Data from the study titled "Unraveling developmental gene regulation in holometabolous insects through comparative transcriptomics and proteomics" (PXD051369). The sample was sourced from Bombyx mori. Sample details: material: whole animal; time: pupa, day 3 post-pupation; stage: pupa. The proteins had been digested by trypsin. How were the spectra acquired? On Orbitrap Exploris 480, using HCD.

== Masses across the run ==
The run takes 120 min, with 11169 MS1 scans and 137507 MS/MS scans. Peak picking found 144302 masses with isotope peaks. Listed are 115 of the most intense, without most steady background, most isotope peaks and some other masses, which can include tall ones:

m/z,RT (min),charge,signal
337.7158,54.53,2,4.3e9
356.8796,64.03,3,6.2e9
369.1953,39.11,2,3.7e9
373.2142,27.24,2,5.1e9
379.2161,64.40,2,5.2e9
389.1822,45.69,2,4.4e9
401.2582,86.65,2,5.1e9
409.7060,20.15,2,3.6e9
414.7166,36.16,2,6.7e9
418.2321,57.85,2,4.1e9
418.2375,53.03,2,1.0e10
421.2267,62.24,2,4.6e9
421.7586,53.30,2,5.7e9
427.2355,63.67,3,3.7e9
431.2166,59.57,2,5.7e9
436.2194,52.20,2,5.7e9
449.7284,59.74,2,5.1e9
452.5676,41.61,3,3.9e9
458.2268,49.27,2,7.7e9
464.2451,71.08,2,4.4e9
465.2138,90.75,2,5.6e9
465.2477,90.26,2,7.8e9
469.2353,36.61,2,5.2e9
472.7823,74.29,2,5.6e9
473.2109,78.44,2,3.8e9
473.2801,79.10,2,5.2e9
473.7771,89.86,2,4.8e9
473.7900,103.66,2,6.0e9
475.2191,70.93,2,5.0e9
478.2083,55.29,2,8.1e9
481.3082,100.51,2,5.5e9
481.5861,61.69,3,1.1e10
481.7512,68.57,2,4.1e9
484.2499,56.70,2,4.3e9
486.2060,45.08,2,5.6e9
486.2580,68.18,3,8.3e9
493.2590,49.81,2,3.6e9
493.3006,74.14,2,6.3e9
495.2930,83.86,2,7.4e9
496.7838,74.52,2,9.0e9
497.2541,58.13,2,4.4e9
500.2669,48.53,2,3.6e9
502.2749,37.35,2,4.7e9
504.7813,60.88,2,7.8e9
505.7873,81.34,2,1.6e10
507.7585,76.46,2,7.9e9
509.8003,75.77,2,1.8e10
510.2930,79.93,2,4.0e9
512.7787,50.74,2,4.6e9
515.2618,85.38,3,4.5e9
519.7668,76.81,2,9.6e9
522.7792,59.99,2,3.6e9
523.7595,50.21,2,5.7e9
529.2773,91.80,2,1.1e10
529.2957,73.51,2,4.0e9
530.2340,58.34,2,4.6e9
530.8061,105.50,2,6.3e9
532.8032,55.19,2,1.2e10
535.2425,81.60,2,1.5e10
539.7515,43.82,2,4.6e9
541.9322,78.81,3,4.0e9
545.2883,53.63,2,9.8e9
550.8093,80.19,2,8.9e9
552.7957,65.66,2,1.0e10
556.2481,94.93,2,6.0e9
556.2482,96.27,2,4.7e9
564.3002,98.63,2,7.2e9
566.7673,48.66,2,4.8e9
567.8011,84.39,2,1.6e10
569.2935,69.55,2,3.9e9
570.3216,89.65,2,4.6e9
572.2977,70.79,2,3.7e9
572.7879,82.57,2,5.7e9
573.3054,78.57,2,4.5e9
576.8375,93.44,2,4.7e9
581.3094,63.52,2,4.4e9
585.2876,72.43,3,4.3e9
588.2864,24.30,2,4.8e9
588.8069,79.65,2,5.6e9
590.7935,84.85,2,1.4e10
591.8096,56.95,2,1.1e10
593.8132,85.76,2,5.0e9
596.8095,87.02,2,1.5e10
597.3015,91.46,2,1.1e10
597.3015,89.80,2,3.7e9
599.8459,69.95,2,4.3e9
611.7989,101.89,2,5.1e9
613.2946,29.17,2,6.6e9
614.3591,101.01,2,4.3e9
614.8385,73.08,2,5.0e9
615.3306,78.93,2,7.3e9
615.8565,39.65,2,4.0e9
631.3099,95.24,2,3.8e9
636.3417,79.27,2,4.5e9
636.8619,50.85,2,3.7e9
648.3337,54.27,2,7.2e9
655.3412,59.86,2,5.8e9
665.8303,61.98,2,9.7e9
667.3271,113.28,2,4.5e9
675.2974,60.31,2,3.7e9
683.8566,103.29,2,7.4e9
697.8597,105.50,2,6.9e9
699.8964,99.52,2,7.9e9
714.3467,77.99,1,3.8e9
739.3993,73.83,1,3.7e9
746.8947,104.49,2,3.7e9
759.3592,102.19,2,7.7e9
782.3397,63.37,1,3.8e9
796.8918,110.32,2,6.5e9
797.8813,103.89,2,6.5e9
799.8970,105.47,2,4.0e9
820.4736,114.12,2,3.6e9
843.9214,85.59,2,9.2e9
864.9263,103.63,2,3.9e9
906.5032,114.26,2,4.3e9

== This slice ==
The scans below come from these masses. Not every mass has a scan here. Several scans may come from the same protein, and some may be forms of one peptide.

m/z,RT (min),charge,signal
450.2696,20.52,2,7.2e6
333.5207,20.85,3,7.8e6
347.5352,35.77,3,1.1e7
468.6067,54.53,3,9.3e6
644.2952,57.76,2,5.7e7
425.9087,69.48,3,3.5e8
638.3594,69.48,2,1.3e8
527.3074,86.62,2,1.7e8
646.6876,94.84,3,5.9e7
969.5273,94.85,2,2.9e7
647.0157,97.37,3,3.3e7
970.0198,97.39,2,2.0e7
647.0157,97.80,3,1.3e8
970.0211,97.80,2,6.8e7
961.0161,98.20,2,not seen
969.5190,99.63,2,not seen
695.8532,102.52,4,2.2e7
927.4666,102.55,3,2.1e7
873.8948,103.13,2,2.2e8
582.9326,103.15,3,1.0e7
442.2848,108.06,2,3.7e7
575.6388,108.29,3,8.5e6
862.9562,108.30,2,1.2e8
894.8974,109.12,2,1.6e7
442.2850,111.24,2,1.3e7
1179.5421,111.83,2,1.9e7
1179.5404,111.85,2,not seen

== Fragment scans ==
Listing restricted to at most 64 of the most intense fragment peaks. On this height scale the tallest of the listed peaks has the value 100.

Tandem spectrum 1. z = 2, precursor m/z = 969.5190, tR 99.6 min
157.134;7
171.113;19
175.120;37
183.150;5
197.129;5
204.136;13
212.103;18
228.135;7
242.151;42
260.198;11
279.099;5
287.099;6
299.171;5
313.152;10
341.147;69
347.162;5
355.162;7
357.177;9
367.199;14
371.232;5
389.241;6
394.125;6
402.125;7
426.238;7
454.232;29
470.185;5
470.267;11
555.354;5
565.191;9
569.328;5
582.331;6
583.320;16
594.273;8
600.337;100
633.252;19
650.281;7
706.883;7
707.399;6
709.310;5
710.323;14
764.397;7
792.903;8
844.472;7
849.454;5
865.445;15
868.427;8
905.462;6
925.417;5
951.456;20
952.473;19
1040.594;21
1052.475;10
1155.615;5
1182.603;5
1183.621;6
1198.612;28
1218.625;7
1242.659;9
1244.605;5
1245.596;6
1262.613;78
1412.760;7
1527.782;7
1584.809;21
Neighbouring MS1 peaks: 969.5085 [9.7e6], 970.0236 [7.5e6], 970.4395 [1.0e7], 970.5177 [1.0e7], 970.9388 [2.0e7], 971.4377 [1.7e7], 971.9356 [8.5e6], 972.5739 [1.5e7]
Annotation: 204.14 y2 +GK, 367.20 y3 +Y, 844.47 y7, 1040.59 y9 +PV, 1155.62 y10 +D, 1242.66 y11 +S, 1412.76 y13 +GL, 706.88 y13++, 171.11 b2 +GI, 242.15 b3 +A, 583.32 b7
Best hit: GIAIGNGLSDPVHQLVYGK - very likely

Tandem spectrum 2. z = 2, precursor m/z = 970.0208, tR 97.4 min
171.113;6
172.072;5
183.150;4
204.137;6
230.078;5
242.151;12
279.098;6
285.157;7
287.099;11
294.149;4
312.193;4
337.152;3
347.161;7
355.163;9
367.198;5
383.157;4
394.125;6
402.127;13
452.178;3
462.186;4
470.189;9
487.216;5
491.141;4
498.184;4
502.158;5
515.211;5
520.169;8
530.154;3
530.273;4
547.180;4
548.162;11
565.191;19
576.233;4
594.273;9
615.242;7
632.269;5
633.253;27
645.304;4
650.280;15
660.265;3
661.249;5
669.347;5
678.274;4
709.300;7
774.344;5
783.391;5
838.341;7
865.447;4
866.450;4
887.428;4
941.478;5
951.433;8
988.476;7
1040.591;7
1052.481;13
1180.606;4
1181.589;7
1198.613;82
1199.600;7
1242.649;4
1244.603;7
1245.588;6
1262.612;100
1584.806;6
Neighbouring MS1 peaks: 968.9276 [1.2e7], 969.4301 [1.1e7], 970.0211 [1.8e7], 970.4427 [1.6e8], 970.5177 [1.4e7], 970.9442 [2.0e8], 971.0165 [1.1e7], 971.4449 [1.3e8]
Relative to scan 1, the neutral mass is about 1.00 Da heavier. The peaks in common include scan 1's b2, b3, y2, y3, y9 and y11.
Annotation: 204.14 y2 +GK, 367.20 y3 +Y, 1040.59 y9, 1242.65 y11 +SD, 1584.81 y15, 171.11 b2 +GI, 242.15 b3 +A
Best hit: GIAIGN[Deamidated]GLSDPVHQLVYGK - toss-up

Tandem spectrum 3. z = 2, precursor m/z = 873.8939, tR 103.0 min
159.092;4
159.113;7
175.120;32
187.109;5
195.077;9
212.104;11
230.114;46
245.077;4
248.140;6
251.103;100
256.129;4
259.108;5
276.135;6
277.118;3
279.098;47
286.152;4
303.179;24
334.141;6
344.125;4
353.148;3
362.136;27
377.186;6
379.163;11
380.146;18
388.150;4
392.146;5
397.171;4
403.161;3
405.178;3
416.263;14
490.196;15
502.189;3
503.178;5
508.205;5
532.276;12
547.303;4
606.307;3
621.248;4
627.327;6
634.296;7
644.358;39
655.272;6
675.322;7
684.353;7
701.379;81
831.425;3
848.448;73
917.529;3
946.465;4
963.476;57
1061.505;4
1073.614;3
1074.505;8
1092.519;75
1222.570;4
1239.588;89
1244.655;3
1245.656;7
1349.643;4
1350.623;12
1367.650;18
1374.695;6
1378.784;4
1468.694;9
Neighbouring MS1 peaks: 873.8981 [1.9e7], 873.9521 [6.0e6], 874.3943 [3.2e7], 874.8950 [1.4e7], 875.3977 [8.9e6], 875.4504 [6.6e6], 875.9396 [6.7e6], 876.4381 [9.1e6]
Annotation: 175.12 y1 +R, 303.18 y2 +Q, 416.26 y3 +L, 547.30 y4 +M, 644.36 y5 +P, 701.38 y6 +G, 848.45 y7 +F, 963.48 y8 +D, 1092.52 y9 +E, 1239.59 y10 +F, 1367.65 y11 +Q, 1468.69 y12 +T, 279.10 b2 +DY, 380.15 b3 +T, 508.21 b4 +Q, 655.27 b5 +F, 286.15 y2-NH3, 627.33 y5-NH3, 684.35 y6-NH3, 831.43 y7-NH3, 1074.51 y9-H2O, 1222.57 y10-NH3, 1349.64 y11-H2O, 1350.62 y11-NH3, 675.32 y11-H2O++, 362.14 b3-H2O, 490.20 b4-H2O, 251.10 a2, 212.10 int TQ-H2O, 230.11 int TQ, 245.08 int ED, 248.14 int QF-CO, 259.11 int FE-H2O, 276.14 int QF, 277.12 int FE, 377.19 int TQF, 392.15 int FED, 405.18 int QFE
Best hit: DYTQFEDFGPMLQR - near certain

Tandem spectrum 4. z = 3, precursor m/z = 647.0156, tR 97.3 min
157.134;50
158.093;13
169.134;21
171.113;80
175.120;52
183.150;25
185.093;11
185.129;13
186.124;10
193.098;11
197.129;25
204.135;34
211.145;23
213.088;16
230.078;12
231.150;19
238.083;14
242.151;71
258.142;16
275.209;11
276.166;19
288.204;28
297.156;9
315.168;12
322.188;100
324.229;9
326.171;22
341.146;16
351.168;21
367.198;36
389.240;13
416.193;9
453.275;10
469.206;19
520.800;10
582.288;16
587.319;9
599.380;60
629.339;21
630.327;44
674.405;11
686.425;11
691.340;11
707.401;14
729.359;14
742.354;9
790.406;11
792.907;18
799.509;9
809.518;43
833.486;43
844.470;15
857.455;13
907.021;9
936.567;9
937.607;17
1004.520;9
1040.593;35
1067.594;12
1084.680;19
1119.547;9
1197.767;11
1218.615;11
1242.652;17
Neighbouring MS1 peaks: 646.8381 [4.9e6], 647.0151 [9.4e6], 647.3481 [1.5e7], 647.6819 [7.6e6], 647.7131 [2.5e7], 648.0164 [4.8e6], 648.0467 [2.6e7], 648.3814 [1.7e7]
Against scan 1, the neutral mass is about 1.00 Da heavier. The peaks in common include scan 1's b2, b3, y2, y3, y7, y9 and y11.
Annotation: 204.14 y2 +GK, 367.20 y3 +Y, 844.47 y7, 1040.59 y9 +PV, 520.80 y9++, 1242.65 y11 +SD, 792.91 y15++, 171.11 b2 +GI, 242.15 b3 +A, 186.12 y2-H2O, 230.08 int GN[Deamidated]G, 674.41 int PVHQLV
Best hit: GIAIGN[Deamidated]GLSDPVHQLVYGK - very likely

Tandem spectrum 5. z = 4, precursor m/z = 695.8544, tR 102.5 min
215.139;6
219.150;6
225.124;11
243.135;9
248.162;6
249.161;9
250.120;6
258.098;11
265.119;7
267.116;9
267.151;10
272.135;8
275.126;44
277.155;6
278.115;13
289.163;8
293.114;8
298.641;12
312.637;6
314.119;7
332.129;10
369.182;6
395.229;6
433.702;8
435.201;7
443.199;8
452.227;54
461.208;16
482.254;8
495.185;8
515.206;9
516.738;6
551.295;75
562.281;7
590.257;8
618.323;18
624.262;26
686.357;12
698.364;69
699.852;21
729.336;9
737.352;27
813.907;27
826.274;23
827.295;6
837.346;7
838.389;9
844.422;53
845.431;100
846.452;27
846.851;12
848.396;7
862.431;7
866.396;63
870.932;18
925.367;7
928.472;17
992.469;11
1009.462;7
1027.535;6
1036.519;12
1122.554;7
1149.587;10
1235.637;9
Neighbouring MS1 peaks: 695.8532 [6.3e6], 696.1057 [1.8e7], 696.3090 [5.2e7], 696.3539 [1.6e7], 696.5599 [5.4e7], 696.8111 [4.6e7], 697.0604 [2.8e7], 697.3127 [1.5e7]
Annotation: 248.16 y2 +TK, 395.23 y3 +F, 482.25 y4 +S, 686.36 y6 +GF, 844.42 y8 +GT, 278.12 b2 +YN, 1009.46 b8, 1122.55 b9 +I, 1235.64 b10 +I, 618.32 b10++, 699.85 b11++ +Y, 813.91 b13++ +ID, 870.93 b14++ +N, 862.43 b14-NH3++, 250.12 a2
Best hit: YNWALSHHIIYIDNPVGTGFSFTK - near certain
Further peaks fit a co-eluting peptide: HHWYLEPSM[Oxidation]YESDVM[Oxidation]FFVYNR (4+), giving 275.13 b2, 289.16 y2, 452.23 y3, 461.21 b3, 551.30 y4, 698.36 y5, 737.35 b5, 845.43 y6, 866.40 b6, 992.47 y7

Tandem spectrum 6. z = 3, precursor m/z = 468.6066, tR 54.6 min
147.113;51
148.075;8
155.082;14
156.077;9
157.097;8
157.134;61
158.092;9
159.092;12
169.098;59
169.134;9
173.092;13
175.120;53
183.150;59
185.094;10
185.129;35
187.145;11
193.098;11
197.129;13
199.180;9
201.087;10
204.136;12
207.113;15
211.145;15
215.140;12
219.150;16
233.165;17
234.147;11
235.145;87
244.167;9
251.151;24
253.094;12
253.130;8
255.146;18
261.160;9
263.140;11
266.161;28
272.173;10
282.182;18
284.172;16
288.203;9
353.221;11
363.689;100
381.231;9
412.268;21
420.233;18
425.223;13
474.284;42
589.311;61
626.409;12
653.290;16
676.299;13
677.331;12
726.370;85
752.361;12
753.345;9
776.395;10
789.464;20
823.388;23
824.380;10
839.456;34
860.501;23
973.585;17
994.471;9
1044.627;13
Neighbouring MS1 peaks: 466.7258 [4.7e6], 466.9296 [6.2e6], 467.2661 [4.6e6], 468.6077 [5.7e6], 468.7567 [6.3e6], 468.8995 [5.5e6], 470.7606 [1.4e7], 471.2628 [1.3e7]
Annotation: 147.11 y1 +K, 412.27 y3 +HK, 789.46 y6 +YTI, 860.50 y7 +A, 973.59 y8 +L, 1044.63 y9 +A, 381.23 y10+++ +P, 263.14 b2 +YV, 235.15 a2
Best hit: YVPALAYTIHKK - near certain

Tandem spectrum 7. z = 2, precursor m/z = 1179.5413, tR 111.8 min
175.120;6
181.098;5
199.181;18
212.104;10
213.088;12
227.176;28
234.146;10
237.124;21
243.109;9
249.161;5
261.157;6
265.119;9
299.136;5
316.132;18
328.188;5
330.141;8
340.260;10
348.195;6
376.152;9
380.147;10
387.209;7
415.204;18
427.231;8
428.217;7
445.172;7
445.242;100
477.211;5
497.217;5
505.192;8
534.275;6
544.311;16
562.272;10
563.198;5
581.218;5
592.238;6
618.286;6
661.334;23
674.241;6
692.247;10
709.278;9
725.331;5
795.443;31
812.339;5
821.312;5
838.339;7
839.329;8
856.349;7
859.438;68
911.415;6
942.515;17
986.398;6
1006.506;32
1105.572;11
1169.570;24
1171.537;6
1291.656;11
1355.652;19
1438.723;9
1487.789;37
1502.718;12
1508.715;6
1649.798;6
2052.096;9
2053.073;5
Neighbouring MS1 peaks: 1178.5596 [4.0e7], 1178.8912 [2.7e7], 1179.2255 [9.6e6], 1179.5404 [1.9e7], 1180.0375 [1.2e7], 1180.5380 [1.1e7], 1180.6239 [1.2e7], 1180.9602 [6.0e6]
Annotation: 234.15 y2 +SK, 445.24 y4 +PN, 544.31 y5 +V, 859.44 y8 +PAM[Oxidation], 1006.51 y9 +F, 1169.57 y10 +Y, 1355.65 y11 +W, 1502.72 y12 +F, 1649.80 y13 +F, 265.12 b2 +TY, 380.15 b3 +D, 581.22 b5 +SN, 709.28 b6 +Q, 856.35 b7 +F, 427.23 y4-H2O, 428.22 y4-NH3, 795.44 y8-CH4SO, 1105.57 y10-CH4SO, 1291.66 y11-CH4SO, 1438.72 y12-CH4SO, 838.34 b7-H2O, 839.33 b7-NH3, 986.40 b8-NH3, 237.12 a2, 212.10 int PN, 243.11 int NQ, 299.14 int PNS, 316.13 int PAM[Oxidation], 330.14 int SNQ, 415.20 int PAM[Oxidation]V, 445.17 int DSNQ, 477.21 int SNQF, 497.22 int FWY
Best hit: TYDSNQFFWYFPAM[Oxidation]VPNSK - very likely

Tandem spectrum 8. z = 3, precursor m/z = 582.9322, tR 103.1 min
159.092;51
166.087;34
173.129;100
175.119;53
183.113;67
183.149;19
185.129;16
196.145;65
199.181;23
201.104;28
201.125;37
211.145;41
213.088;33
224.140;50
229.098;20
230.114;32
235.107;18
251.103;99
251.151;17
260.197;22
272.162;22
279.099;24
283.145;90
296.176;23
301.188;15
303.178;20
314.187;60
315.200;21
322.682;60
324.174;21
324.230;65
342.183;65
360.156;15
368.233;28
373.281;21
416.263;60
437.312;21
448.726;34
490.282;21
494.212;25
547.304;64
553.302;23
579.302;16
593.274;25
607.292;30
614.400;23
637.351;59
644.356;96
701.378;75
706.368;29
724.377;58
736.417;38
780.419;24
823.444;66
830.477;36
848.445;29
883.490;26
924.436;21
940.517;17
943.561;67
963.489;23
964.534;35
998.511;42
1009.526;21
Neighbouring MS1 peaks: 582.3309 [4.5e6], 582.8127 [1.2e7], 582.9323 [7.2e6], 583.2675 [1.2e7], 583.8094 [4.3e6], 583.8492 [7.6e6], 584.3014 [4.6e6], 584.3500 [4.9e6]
Same neutral mass as scan 3, in a different charge state and at about the same time. Shared peaks include that scan's b2, y1, y2, y3, y4, y5, y6 and y7.
Annotation: 175.12 y1 +R, 303.18 y2 +Q, 416.26 y3 +L, 547.30 y4 +M, 644.36 y5 +P, 322.68 y5++, 701.38 y6 +G, 848.45 y7 +F, 279.10 b2 +DY, 251.10 a2, 342.18 int PML
Best hit: DYTQFEDFGPMLQR - near certain
Further peaks fit a co-eluting peptide: APDFVFFAPR (2+), giving 490.28 y4, 637.35 y5, 736.42 y6, 883.49 y7, 998.51 y8

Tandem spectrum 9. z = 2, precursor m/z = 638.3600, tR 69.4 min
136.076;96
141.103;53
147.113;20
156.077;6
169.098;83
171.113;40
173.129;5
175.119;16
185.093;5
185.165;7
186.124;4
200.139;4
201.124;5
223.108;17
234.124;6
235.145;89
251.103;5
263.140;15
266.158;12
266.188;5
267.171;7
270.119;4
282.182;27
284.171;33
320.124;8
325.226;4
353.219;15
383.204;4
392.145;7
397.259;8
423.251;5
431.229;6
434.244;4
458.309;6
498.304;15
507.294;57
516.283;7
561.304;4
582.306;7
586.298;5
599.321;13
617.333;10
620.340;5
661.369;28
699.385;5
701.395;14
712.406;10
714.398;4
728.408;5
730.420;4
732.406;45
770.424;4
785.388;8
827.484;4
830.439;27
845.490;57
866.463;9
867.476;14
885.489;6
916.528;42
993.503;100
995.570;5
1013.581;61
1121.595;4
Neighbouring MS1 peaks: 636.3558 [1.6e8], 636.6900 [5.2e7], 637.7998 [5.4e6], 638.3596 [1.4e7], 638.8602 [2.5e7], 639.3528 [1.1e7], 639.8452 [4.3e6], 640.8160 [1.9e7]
Against scan 6, this peptide measures about 128.09 Da lighter. Shared peaks include that scan's b2 and y1. Shifted by that mass: that scan's y3 to 284.17 (y2 here), y6 to 661.37 (y5 here), y7 to 732.41 (y6 here), y8 to 845.49 (y7 here), y9 to 916.53 (y8 here).
Annotation: 147.11 y1 +K, 284.17 y2 +H, 397.26 y3 +I, 498.30 y4 +T, 661.37 y5 +Y, 732.41 y6 +A, 845.49 y7 +L, 423.25 y7++, 916.53 y8 +A, 1013.58 y9 +P, 507.29 y9++, 263.14 b2 +YV, 431.23 b4 +PA, 714.40 y6-H2O, 827.48 y7-H2O, 995.57 y9-H2O, 235.15 a2, 141.10 int PA-CO, 169.10 int PA, 282.18 int PAL, 353.22 int PALA, 516.28 int PALAY, 617.33 int PALAYT, 136.08 imm Y
Best hit: YVPALAYTIHK - near certain

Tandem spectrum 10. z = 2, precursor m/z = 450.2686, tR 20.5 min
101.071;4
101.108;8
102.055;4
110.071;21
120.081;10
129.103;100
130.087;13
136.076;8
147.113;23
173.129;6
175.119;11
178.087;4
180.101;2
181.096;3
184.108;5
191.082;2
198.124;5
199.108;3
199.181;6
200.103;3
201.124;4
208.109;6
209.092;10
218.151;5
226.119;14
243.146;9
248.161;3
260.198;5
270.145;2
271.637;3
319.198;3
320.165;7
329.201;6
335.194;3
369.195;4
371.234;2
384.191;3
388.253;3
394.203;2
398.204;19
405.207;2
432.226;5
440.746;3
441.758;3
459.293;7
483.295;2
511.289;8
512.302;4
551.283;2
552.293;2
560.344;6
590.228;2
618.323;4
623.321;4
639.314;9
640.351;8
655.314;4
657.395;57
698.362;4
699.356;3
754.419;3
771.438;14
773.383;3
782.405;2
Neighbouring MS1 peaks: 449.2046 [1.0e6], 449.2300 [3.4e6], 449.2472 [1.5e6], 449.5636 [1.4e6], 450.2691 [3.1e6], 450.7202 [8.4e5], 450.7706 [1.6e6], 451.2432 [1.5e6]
Annotation: 147.11 y1 +K, 260.20 y2 +I, 388.25 y3 +Q, 459.29 y4 +A, 560.34 y5 +T, 657.40 y6 +P, 329.20 y6++, 771.44 y7 +N, 243.15 b2 +KN, 129.10 y1-H2O, 130.09 y1-NH3, 371.23 y3-NH3, 754.42 y7-NH3, 226.12 b2-NH3, 623.32 b6-NH3, 101.11 a1, 441.76 p-NH3++, 270.15 int PTA, 384.19 int NPTA, 398.20 int PTAQ, 511.29 int PTAQI, 101.07 imm Q
Best hit: KNPTAQIK - near certain

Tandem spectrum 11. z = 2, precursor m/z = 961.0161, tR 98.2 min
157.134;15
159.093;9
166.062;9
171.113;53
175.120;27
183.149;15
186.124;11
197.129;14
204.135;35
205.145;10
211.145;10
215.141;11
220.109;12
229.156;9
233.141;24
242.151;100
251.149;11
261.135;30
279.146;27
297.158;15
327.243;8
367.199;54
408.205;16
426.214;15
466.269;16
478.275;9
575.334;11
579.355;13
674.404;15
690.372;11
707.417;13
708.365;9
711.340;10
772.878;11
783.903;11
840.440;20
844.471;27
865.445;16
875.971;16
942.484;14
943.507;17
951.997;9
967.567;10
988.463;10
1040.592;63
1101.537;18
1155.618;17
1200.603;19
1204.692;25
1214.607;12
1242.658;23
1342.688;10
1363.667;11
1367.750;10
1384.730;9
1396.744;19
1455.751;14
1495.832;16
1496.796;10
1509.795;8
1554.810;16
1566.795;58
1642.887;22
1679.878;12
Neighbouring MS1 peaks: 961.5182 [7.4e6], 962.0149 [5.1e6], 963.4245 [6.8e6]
Relative to scan 1, the neutral mass is about 17.01 Da lighter. Recurring here: that scan's b2, b3, y2, y3, y7, y9, y10 and y11.
Annotation: 204.14 y2 +GK, 367.20 y3 +Y, 466.27 y4 +V, 579.36 y5 +L, 707.42 y6 +Q, 844.47 y7 +H, 1040.59 y9 +PV, 1155.62 y10 +D, 1242.66 y11 +S, 1509.80 y14 +N[Ammonia-loss]GL, 1566.80 y15 +G, 783.90 y15++, 1679.88 y16 +I, 840.44 y16++, 875.97 y17++ +A, 171.11 b2 +GI, 242.15 b3 +A, 1214.61 b13, 1342.69 b14 +Q, 1455.75 b15 +L, 1554.81 b16 +V, 186.12 y2-H2O, 690.37 y6-NH3, 952.00 p-H2O++, 197.13 int PV, 478.28 int VHQL, 575.33 int PVHQL, 674.40 int PVHQLV
Best hit: GIAIGN[Ammonia-loss]GLSDPVHQLVYGK - likely

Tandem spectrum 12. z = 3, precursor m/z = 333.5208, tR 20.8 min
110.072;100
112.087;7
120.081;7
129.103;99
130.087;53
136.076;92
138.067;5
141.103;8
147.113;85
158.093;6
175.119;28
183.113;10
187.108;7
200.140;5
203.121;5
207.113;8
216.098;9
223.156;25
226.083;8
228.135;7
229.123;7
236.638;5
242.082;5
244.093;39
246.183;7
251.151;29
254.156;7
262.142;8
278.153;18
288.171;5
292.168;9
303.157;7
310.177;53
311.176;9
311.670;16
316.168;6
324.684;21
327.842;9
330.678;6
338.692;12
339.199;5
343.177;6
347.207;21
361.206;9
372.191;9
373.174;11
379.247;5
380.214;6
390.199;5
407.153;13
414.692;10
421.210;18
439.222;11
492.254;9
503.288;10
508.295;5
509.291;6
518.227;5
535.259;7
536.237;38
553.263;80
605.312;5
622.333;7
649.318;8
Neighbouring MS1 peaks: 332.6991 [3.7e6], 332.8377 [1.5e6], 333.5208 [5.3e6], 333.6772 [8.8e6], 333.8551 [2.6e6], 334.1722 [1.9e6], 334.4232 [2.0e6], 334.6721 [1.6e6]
Annotation: 147.11 y1 +K, 278.15 y2 +M, 492.25 y4 +DV, 251.15 b2 +HL, 379.25 b3 +K, 254.16 b4++ +Q, 622.33 b5 +D, 311.67 b5++, 361.21 b6++ +V, 129.10 y1-H2O, 130.09 y1-NH3, 605.31 b5-NH3, 303.16 b5-NH3++, 223.16 a2, 327.84 p-NH3+++, 372.19 int KQD, 110.07 imm H
Best hit: HLKQDVMK - near certain

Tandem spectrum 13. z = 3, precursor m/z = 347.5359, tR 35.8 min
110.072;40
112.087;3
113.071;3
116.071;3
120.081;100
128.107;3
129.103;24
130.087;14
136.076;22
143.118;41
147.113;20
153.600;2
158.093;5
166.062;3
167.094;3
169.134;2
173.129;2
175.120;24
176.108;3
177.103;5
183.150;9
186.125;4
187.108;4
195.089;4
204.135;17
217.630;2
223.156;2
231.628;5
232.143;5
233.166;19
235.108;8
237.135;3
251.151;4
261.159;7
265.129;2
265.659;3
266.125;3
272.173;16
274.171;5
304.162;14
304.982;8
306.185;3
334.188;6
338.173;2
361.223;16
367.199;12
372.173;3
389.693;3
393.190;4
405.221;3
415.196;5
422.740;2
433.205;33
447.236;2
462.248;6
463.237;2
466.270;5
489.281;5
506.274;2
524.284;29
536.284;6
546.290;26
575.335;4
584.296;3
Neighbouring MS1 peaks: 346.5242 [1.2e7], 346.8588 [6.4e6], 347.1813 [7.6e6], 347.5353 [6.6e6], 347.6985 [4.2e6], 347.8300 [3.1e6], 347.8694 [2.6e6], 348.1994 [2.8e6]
Annotation: 147.11 y1 +K, 204.14 y2 +G, 367.20 y3 +Y, 466.27 y4 +V, 422.74 y7++ +HQL, 334.19 b3 +PVH, 462.25 b4 +Q, 231.63 b4++, 575.34 b5 +L, 129.10 y1-H2O, 130.09 y1-NH3, 186.13 y2-H2O, 187.11 y2-NH3, 169.13 a2, 110.07 imm H, 136.08 imm Y
Best hit: PVHQLVYGK - near certain

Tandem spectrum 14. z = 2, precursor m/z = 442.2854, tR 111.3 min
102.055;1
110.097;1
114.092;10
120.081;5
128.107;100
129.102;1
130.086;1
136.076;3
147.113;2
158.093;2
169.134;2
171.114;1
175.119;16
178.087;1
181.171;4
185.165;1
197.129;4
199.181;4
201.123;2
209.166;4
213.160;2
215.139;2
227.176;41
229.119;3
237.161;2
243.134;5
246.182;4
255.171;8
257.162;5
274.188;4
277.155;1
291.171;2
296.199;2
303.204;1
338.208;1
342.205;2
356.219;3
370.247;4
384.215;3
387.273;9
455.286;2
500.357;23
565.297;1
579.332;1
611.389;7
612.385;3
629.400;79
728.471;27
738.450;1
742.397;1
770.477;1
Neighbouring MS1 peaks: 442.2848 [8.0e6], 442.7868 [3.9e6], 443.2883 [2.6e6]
Annotation: 175.12 y1 +R, 274.19 y2 +V, 387.27 y3 +L, 500.36 y4 +I, 629.40 y5 +E, 728.47 y6 +V, 255.17 b2 +[Acetyl]-LV, 384.22 b3 +E, 158.09 y1-NH3, 257.16 y2-NH3, 370.25 y3-NH3, 611.39 y5-H2O, 237.16 b2-H2O, 128.11 a1, 227.18 a2, 356.22 a3, 185.17 int LV-CO, 201.12 int VE-CO, 213.16 int LV, 215.14 int EI-CO, 229.12 int VE, 243.13 int EI, 342.21 int VEI, 455.29 int VEIL, 102.06 imm E
Best hit: [Acetyl]-LVEILVR - very likely

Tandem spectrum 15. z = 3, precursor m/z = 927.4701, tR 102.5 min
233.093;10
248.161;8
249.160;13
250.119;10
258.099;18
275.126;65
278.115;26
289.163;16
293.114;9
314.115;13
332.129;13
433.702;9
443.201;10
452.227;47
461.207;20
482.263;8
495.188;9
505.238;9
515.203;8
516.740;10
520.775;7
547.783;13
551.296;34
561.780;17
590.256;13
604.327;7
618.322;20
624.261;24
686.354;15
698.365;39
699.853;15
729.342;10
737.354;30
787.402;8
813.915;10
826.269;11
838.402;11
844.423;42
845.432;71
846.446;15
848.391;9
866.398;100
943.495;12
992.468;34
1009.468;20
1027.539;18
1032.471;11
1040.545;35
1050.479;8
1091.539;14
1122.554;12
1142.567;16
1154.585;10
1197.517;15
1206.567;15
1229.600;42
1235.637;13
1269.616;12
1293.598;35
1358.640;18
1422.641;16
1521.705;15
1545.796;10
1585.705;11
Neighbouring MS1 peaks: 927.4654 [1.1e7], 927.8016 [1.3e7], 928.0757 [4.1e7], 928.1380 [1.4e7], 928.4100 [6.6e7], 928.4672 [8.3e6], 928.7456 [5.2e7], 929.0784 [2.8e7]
Same neutral mass as scan 5, at another charge and at about the same time. Shared peaks include scan 5's b10, b10++, b11++, b13++, y2, y4, y6 and y8.
Annotation: 248.16 y2 +TK, 482.26 y4 +SF, 686.35 y6 +GF, 787.40 y7 +T, 844.42 y8 +G, 943.50 y9 +V, 1040.55 y10 +P, 520.78 y10++, 1154.59 y11 +N, 1269.62 y12 +D, 278.12 b2 +YN, 1009.47 b8, 505.24 b8++, 1122.55 b9 +I, 561.78 b9++, 1235.64 b10 +I, 618.32 b10++, 699.85 b11++ +Y, 813.92 b13++ +ID, 250.12 a2
Best hit: YNWALSHHIIYIDNPVGTGFSFTK - near certain
Further peaks fit a co-eluting peptide: HHWYLEPSM[Oxidation]YESDVM[Oxidation]FFVYNR (3+), giving 275.13 b2, 289.16 y2, 452.23 y3, 461.21 b3, 551.30 y4, 698.37 y5, 737.35 b5, 845.43 y6, 866.40 b6, 992.47 y7, 1050.48 b8, 1091.54 y8, 1197.52 b9, 1206.57 y9, 1293.60 y10, 1422.64 y11, 1585.71 y12

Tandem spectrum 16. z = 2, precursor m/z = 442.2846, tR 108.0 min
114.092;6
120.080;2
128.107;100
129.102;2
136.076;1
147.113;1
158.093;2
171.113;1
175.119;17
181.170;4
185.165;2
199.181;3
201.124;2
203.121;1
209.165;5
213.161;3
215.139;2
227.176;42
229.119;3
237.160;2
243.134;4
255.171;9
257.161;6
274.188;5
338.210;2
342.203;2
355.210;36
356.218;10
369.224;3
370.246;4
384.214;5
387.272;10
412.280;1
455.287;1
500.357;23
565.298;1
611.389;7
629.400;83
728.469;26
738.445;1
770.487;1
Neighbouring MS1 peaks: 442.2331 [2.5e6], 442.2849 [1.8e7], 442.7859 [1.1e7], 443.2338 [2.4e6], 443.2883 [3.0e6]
The same precursor as scan 14, but 3 min earlier. Recurring here: that scan's b2, b3, y1, y2, y3, y4, y5 and y6.
Annotation: 175.12 y1 +R, 274.19 y2 +V, 387.27 y3 +L, 500.36 y4 +I, 629.40 y5 +E, 728.47 y6 +V, 255.17 b2 +[Acetyl]-LV, 384.21 b3 +E, 158.09 y1-NH3, 257.16 y2-NH3, 370.25 y3-NH3, 611.39 y5-H2O, 237.16 b2-H2O, 128.11 a1, 227.18 a2, 356.22 a3, 185.17 int LV-CO, 201.12 int VE-CO, 213.16 int LV, 215.14 int EI-CO, 229.12 int VE, 243.13 int EI, 342.20 int VEI, 455.29 int VEIL
Best hit: [Acetyl]-LVEILVR - very likely

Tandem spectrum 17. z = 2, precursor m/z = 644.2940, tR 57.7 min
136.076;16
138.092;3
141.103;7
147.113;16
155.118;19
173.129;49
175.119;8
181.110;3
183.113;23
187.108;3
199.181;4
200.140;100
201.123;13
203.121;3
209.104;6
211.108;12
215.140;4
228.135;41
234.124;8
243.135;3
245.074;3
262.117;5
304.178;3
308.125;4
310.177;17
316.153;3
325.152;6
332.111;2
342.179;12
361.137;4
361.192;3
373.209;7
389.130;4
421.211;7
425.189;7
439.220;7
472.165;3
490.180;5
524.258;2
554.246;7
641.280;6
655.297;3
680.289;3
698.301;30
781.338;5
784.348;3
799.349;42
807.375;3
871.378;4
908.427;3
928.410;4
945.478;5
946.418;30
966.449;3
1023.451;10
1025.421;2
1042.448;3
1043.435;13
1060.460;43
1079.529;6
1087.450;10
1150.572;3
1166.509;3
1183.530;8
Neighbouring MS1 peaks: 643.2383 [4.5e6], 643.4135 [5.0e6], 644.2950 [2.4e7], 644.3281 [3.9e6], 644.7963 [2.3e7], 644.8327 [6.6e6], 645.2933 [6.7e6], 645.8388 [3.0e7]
Annotation: 147.11 y1 +K, 310.18 y2 +Y, 439.22 y3 +E, 554.25 y4 +D, 641.28 y5 +S, 698.30 y6 +G, 799.35 y7 +T, 946.42 y8 +F, 1060.46 y9 +N, 228.14 b2 +NL, 342.18 b3 +N, 421.21 y3-H2O, 680.29 y6-H2O, 781.34 y7-H2O, 928.41 y8-H2O, 1042.45 y9-H2O, 1043.44 y9-NH3, 211.11 b2-NH3, 325.15 b3-NH3, 200.14 a2, 234.12 int NF-CO, 262.12 int NF, 332.11 int SDE, 361.14 int TGSD, 389.13 int GSDE, 136.08 imm Y
Best hit: NLNFTGSDEYK - very likely
Further peaks fit a co-eluting peptide: TVDTSEMVM[Oxidation]MK (2+), giving 201.12 b2, 316.15 b3, 425.19 y3, 524.26 y4, 655.30 y5, 871.38 y7, 1087.45 y9

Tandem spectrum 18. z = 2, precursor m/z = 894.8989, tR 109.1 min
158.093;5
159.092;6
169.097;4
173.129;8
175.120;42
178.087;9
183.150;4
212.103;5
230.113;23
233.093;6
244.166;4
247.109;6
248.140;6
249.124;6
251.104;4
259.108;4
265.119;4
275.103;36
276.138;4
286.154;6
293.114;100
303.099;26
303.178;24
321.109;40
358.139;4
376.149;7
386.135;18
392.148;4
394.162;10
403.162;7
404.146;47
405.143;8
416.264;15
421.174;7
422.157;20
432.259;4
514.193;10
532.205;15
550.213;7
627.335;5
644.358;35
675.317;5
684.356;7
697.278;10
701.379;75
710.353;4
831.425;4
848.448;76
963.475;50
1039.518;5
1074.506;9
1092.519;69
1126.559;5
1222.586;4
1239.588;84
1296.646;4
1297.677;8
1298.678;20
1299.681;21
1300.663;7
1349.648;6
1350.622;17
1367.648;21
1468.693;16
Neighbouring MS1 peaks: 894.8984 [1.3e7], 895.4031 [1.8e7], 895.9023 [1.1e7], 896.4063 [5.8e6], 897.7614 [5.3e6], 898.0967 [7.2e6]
Compared with scan 8, this peptide measures about 42.01 Da heavier. Shared peaks include that scan's y1, y2, y3, y5, y6 and y7. Shifted by that mass: scan 8's b2 to 321.11.
Annotation: 175.12 y1 +R, 303.18 y2 +Q, 416.26 y3 +L, 644.36 y5 +PM, 701.38 y6 +G, 848.45 y7 +F, 963.48 y8 +D, 1092.52 y9 +E, 1239.59 y10 +F, 1367.65 y11 +Q, 1468.69 y12 +T, 321.11 b2 +[Acetyl]-DY, 422.16 b3 +T, 550.21 b4 +Q, 158.09 y1-NH3, 286.15 y2-NH3, 627.34 y5-NH3, 684.36 y6-NH3, 831.43 y7-NH3, 1074.51 y9-H2O, 1350.62 y11-NH3, 675.32 y11-H2O++, 303.10 b2-H2O, 404.15 b3-H2O, 532.21 b4-H2O, 293.11 a2, 394.16 a3, 212.10 int TQ-H2O, 230.11 int TQ, 247.11 int YT-H2O, 265.12 int YT, 392.15 int FED
Best hit: [Acetyl]-DYTQFEDFGPMLQR - very likely

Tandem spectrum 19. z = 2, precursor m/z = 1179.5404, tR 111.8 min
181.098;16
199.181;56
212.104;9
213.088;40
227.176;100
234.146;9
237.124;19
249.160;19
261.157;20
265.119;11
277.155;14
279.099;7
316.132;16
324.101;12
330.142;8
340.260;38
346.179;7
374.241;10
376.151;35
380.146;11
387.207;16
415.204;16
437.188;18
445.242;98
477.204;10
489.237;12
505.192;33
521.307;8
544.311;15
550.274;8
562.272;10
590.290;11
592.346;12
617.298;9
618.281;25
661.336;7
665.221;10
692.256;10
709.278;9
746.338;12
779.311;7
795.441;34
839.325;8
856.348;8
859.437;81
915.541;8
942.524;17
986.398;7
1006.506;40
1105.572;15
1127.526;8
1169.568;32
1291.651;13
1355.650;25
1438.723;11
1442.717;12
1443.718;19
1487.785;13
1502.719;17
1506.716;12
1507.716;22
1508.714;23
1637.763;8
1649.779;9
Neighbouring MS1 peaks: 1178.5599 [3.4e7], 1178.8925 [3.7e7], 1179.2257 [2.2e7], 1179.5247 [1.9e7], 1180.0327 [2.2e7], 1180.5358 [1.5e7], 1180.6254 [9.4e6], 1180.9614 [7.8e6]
The same precursor as scan 7 and at about the same time. Shared peaks include that scan's y4, y5, y8, y9, y10, y11, y12 and y13.
Annotation: 234.15 y2 +SK, 445.24 y4 +PN, 544.31 y5 +V, 859.44 y8 +PAM[Oxidation], 1006.51 y9 +F, 1169.57 y10 +Y, 1355.65 y11 +W, 1502.72 y12 +F, 1649.78 y13 +F, 265.12 b2 +TY, 380.15 b3 +D, 709.28 b6 +SNQ, 856.35 b7 +F, 795.44 y8-CH4SO, 1105.57 y10-CH4SO, 1291.65 y11-CH4SO, 1438.72 y12-CH4SO, 692.26 b6-NH3, 839.33 b7-NH3, 986.40 b8-NH3, 237.12 a2, 316.13 int PAM[Oxidation], 330.14 int SNQ, 415.20 int PAM[Oxidation]V
Best hit: TYDSNQFFWYFPAM[Oxidation]VPNSK - very likely

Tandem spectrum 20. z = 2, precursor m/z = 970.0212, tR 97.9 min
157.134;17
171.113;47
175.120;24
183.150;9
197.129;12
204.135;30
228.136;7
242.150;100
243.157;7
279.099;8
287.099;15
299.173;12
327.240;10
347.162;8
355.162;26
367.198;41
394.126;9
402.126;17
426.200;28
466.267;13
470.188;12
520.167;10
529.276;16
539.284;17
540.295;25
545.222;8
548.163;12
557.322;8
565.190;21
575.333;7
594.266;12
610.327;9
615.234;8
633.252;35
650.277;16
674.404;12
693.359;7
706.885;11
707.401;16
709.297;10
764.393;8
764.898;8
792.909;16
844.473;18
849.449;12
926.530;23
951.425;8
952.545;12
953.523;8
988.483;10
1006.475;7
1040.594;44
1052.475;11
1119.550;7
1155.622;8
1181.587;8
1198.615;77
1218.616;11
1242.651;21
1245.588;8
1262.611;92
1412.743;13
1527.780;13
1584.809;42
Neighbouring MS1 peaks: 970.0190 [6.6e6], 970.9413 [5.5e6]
The same neutral mass as scan 4, in a different charge state. Recurring here: that scan's b2, b3, y2, y3, y7, y9, y11 and y15++.
Annotation: 204.14 y2 +GK, 367.20 y3 +Y, 466.27 y4 +V, 844.47 y7 +HQL, 1040.59 y9 +PV, 1155.62 y10 +D, 1242.65 y11 +S, 1412.74 y13 +GL, 706.89 y13++, 1527.78 y14 +N[Deamidated], 764.39 y14++, 1584.81 y15 +G, 792.91 y15++, 849.45 y16++ +I, 171.11 b2 +GI, 242.15 b3 +A, 575.33 int PVHQL, 674.40 int PVHQLV, 764.90 y14++ isotope
Best hit: GIAIGN[Deamidated]GLSDPVHQLVYGK - near certain

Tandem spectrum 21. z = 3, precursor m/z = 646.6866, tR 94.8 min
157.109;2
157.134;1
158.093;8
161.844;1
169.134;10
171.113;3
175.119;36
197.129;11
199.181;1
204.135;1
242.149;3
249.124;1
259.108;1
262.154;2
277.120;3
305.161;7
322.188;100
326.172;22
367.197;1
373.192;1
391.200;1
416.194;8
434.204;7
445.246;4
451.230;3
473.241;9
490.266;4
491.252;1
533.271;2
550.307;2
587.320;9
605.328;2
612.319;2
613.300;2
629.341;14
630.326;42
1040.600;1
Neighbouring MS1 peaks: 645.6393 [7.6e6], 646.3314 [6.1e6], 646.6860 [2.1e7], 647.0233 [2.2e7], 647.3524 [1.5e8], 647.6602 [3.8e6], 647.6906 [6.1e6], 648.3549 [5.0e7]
Same neutral mass as scan 1, in a different charge state, but 5 min earlier. Recurring here: that scan's b2, b3, y2, y3 and y9.
Annotation: 204.14 y2 +GK, 367.20 y3 +Y, 1040.60 y9, 171.11 b2 +GI, 242.15 b3 +A
Best hit: GIAIGNGLSDPVHQLVYGK - very likely

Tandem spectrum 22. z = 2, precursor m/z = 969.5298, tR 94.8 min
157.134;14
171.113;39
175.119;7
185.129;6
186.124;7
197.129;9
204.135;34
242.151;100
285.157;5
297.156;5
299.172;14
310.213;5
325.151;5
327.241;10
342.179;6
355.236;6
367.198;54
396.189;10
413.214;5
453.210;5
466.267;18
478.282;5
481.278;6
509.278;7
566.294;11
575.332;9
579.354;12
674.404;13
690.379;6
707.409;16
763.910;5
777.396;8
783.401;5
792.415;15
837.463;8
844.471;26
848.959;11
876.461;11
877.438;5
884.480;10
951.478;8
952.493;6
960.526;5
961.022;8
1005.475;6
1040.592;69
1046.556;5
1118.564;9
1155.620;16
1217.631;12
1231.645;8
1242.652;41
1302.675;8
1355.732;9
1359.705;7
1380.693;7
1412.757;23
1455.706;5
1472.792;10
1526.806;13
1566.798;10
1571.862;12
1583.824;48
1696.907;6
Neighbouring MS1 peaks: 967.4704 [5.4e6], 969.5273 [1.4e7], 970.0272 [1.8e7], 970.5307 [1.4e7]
The same neutral mass as scan 21, in a different charge state and at about the same time. Recurring here: that scan's b2, b3, y2, y3 and y9.
Annotation: 204.14 y2 +GK, 367.20 y3 +Y, 466.27 y4 +V, 579.35 y5 +L, 707.41 y6 +Q, 844.47 y7 +H, 1040.59 y9 +PV, 1155.62 y10 +D, 1242.65 y11 +S, 1355.73 y12 +L, 1412.76 y13 +G, 1526.81 y14 +N, 763.91 y14++, 1583.82 y15 +G, 792.42 y15++, 1696.91 y16 +I, 848.96 y16++, 884.48 y17++ +A, 171.11 b2 +GI, 242.15 b3 +A, 355.24 b4 +I, 1231.65 b13, 1359.71 b14 +Q, 1472.79 b15 +L, 1571.86 b16 +V, 186.12 y2-H2O, 690.38 y6-NH3, 1566.80 y15-NH3, 509.28 b6-NH3, 566.29 b7-NH3, 327.24 a4, 960.53 p-H2O++, 961.02 p-NH3++, 157.13 int IA-CO, 185.13 int IA, 197.13 int PV, 285.16 int IGN, 342.18 int IGNG, 478.28 int VHQL, 575.33 int PVHQL, 674.40 int PVHQLV
Best hit: GIAIGNGLSDPVHQLVYGK - near certain

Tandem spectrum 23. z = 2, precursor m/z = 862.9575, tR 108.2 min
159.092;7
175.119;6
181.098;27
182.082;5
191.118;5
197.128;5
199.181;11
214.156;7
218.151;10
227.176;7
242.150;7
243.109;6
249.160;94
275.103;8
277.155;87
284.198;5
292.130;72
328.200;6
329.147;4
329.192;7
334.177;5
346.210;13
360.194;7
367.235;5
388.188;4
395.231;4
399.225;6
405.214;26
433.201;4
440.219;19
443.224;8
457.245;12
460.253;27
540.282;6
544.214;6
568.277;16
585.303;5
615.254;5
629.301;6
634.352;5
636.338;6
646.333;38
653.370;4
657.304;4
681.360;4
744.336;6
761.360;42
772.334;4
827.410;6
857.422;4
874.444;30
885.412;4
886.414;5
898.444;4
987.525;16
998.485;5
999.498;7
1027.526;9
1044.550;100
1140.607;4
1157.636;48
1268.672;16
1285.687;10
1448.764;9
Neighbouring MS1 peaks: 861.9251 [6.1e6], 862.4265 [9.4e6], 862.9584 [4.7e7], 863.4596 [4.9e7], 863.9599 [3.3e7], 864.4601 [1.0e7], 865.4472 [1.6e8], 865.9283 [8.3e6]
Annotation: 218.15 y2 +AK, 346.21 y3 +Q, 460.25 y4 +N, 646.33 y5 +W, 761.36 y6 +D, 874.44 y7 +I, 987.53 y8 +L, 1044.55 y9 +G, 1157.64 y10 +I, 1285.69 y11 +Q, 1448.76 y12 +Y, 277.16 b2 +YL, 440.22 b3 +Y, 568.28 b4 +Q, 681.36 b5 +I, 328.20 y3-H2O, 443.22 y4-NH3, 629.30 y5-NH3, 744.34 y6-NH3, 857.42 y7-NH3, 1027.53 y9-NH3, 1140.61 y10-NH3, 1268.67 y11-NH3, 249.16 a2, 540.28 a4, 653.37 a5, 199.18 int LI-CO, 214.16 int QI-CO, 227.18 int LI, 242.15 int QI, 243.11 int NQ, 284.20 int IGL, 292.13 int YQ, 399.23 int GLID, 405.21 int LYQ, 544.21 int DWNQ, 159.09 imm W
Best hit: YLYQIGLIDWNQAK - near certain

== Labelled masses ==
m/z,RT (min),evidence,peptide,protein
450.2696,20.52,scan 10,KNPTAQIK,Carboxypeptidase (A0A8R1WLE0)
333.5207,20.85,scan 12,HLKQDVMK,Carboxypeptidase (A0A8R1WLE0)
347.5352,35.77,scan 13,PVHQLVYGK,Carboxypeptidase (A0A8R1WLE0)
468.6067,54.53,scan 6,YVPALAYTIHKK,Carboxypeptidase (A0A8R1WLE0)
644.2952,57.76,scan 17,NLNFTGSDEYK,Carboxypeptidase (A0A8R1WLE0)
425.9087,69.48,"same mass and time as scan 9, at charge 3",YVPALAYTIHK,Carboxypeptidase (A0A8R1WLE0)
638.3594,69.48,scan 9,YVPALAYTIHK,Carboxypeptidase (A0A8R1WLE0)
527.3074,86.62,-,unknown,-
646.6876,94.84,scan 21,GIAIGNGLSDPVHQLVYGK,Carboxypeptidase (A0A8R1WLE0)
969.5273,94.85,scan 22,GIAIGNGLSDPVHQLVYGK,Carboxypeptidase (A0A8R1WLE0)
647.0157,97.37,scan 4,GIAIGN[Deamidated]GLSDPVHQLVYGK,Carboxypeptidase (A0A8R1WLE0)
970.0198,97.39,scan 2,GIAIGN[Deamidated]GLSDPVHQLVYGK (uncertain),"Carboxypeptidase (A0A8R1WLE0), if the peptide is right"
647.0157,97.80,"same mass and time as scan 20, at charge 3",GIAIGN[Deamidated]GLSDPVHQLVYGK,Carboxypeptidase (A0A8R1WLE0)
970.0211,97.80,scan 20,GIAIGN[Deamidated]GLSDPVHQLVYGK,Carboxypeptidase (A0A8R1WLE0)
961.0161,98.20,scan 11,GIAIGN[Ammonia-loss]GLSDPVHQLVYGK (uncertain),"Carboxypeptidase (A0A8R1WLE0), if the peptide is right"
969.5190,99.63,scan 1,GIAIGNGLSDPVHQLVYGK,Carboxypeptidase (A0A8R1WLE0)
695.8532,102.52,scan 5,YNWALSHHIIYIDNPVGTGFSFTK,Carboxypeptidase (A0A8R1WLE0)
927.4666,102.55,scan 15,YNWALSHHIIYIDNPVGTGFSFTK,Carboxypeptidase (A0A8R1WLE0)
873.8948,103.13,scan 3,DYTQFEDFGPMLQR,Carboxypeptidase (A0A8R1WLE0)
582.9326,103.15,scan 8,DYTQFEDFGPMLQR,Carboxypeptidase (A0A8R1WLE0)
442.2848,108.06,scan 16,[Acetyl]-LVEILVR,Carboxypeptidase (A0A8R1WLE0)
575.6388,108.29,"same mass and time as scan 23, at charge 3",YLYQIGLIDWNQAK,Carboxypeptidase (A0A8R1WLE0)
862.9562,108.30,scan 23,YLYQIGLIDWNQAK,Carboxypeptidase (A0A8R1WLE0)
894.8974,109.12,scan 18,[Acetyl]-DYTQFEDFGPMLQR,Carboxypeptidase (A0A8R1WLE0)
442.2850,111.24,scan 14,[Acetyl]-LVEILVR,Carboxypeptidase (A0A8R1WLE0)
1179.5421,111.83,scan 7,TYDSNQFFWYFPAM[Oxidation]VPNSK,Carboxypeptidase (A0A8R1WLE0)
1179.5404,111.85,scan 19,TYDSNQFFWYFPAM[Oxidation]VPNSK,Carboxypeptidase (A0A8R1WLE0)

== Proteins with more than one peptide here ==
- Scans 1, 3, 4, 5, 6, 7, 8, 9, 10, 12, 13, 14, 15, 16, 17, 18, 19, 20, 21, 22 and 23: 12 peptides of Carboxypeptidase (101740973, A0A8R1WLE0). These scans cover residues 78-96, 135-158, 204-222, 227-259, 316-329, 352-359, 396-406 and 429-435 of its 475 residues. Scans 2 and 11 may belong here too.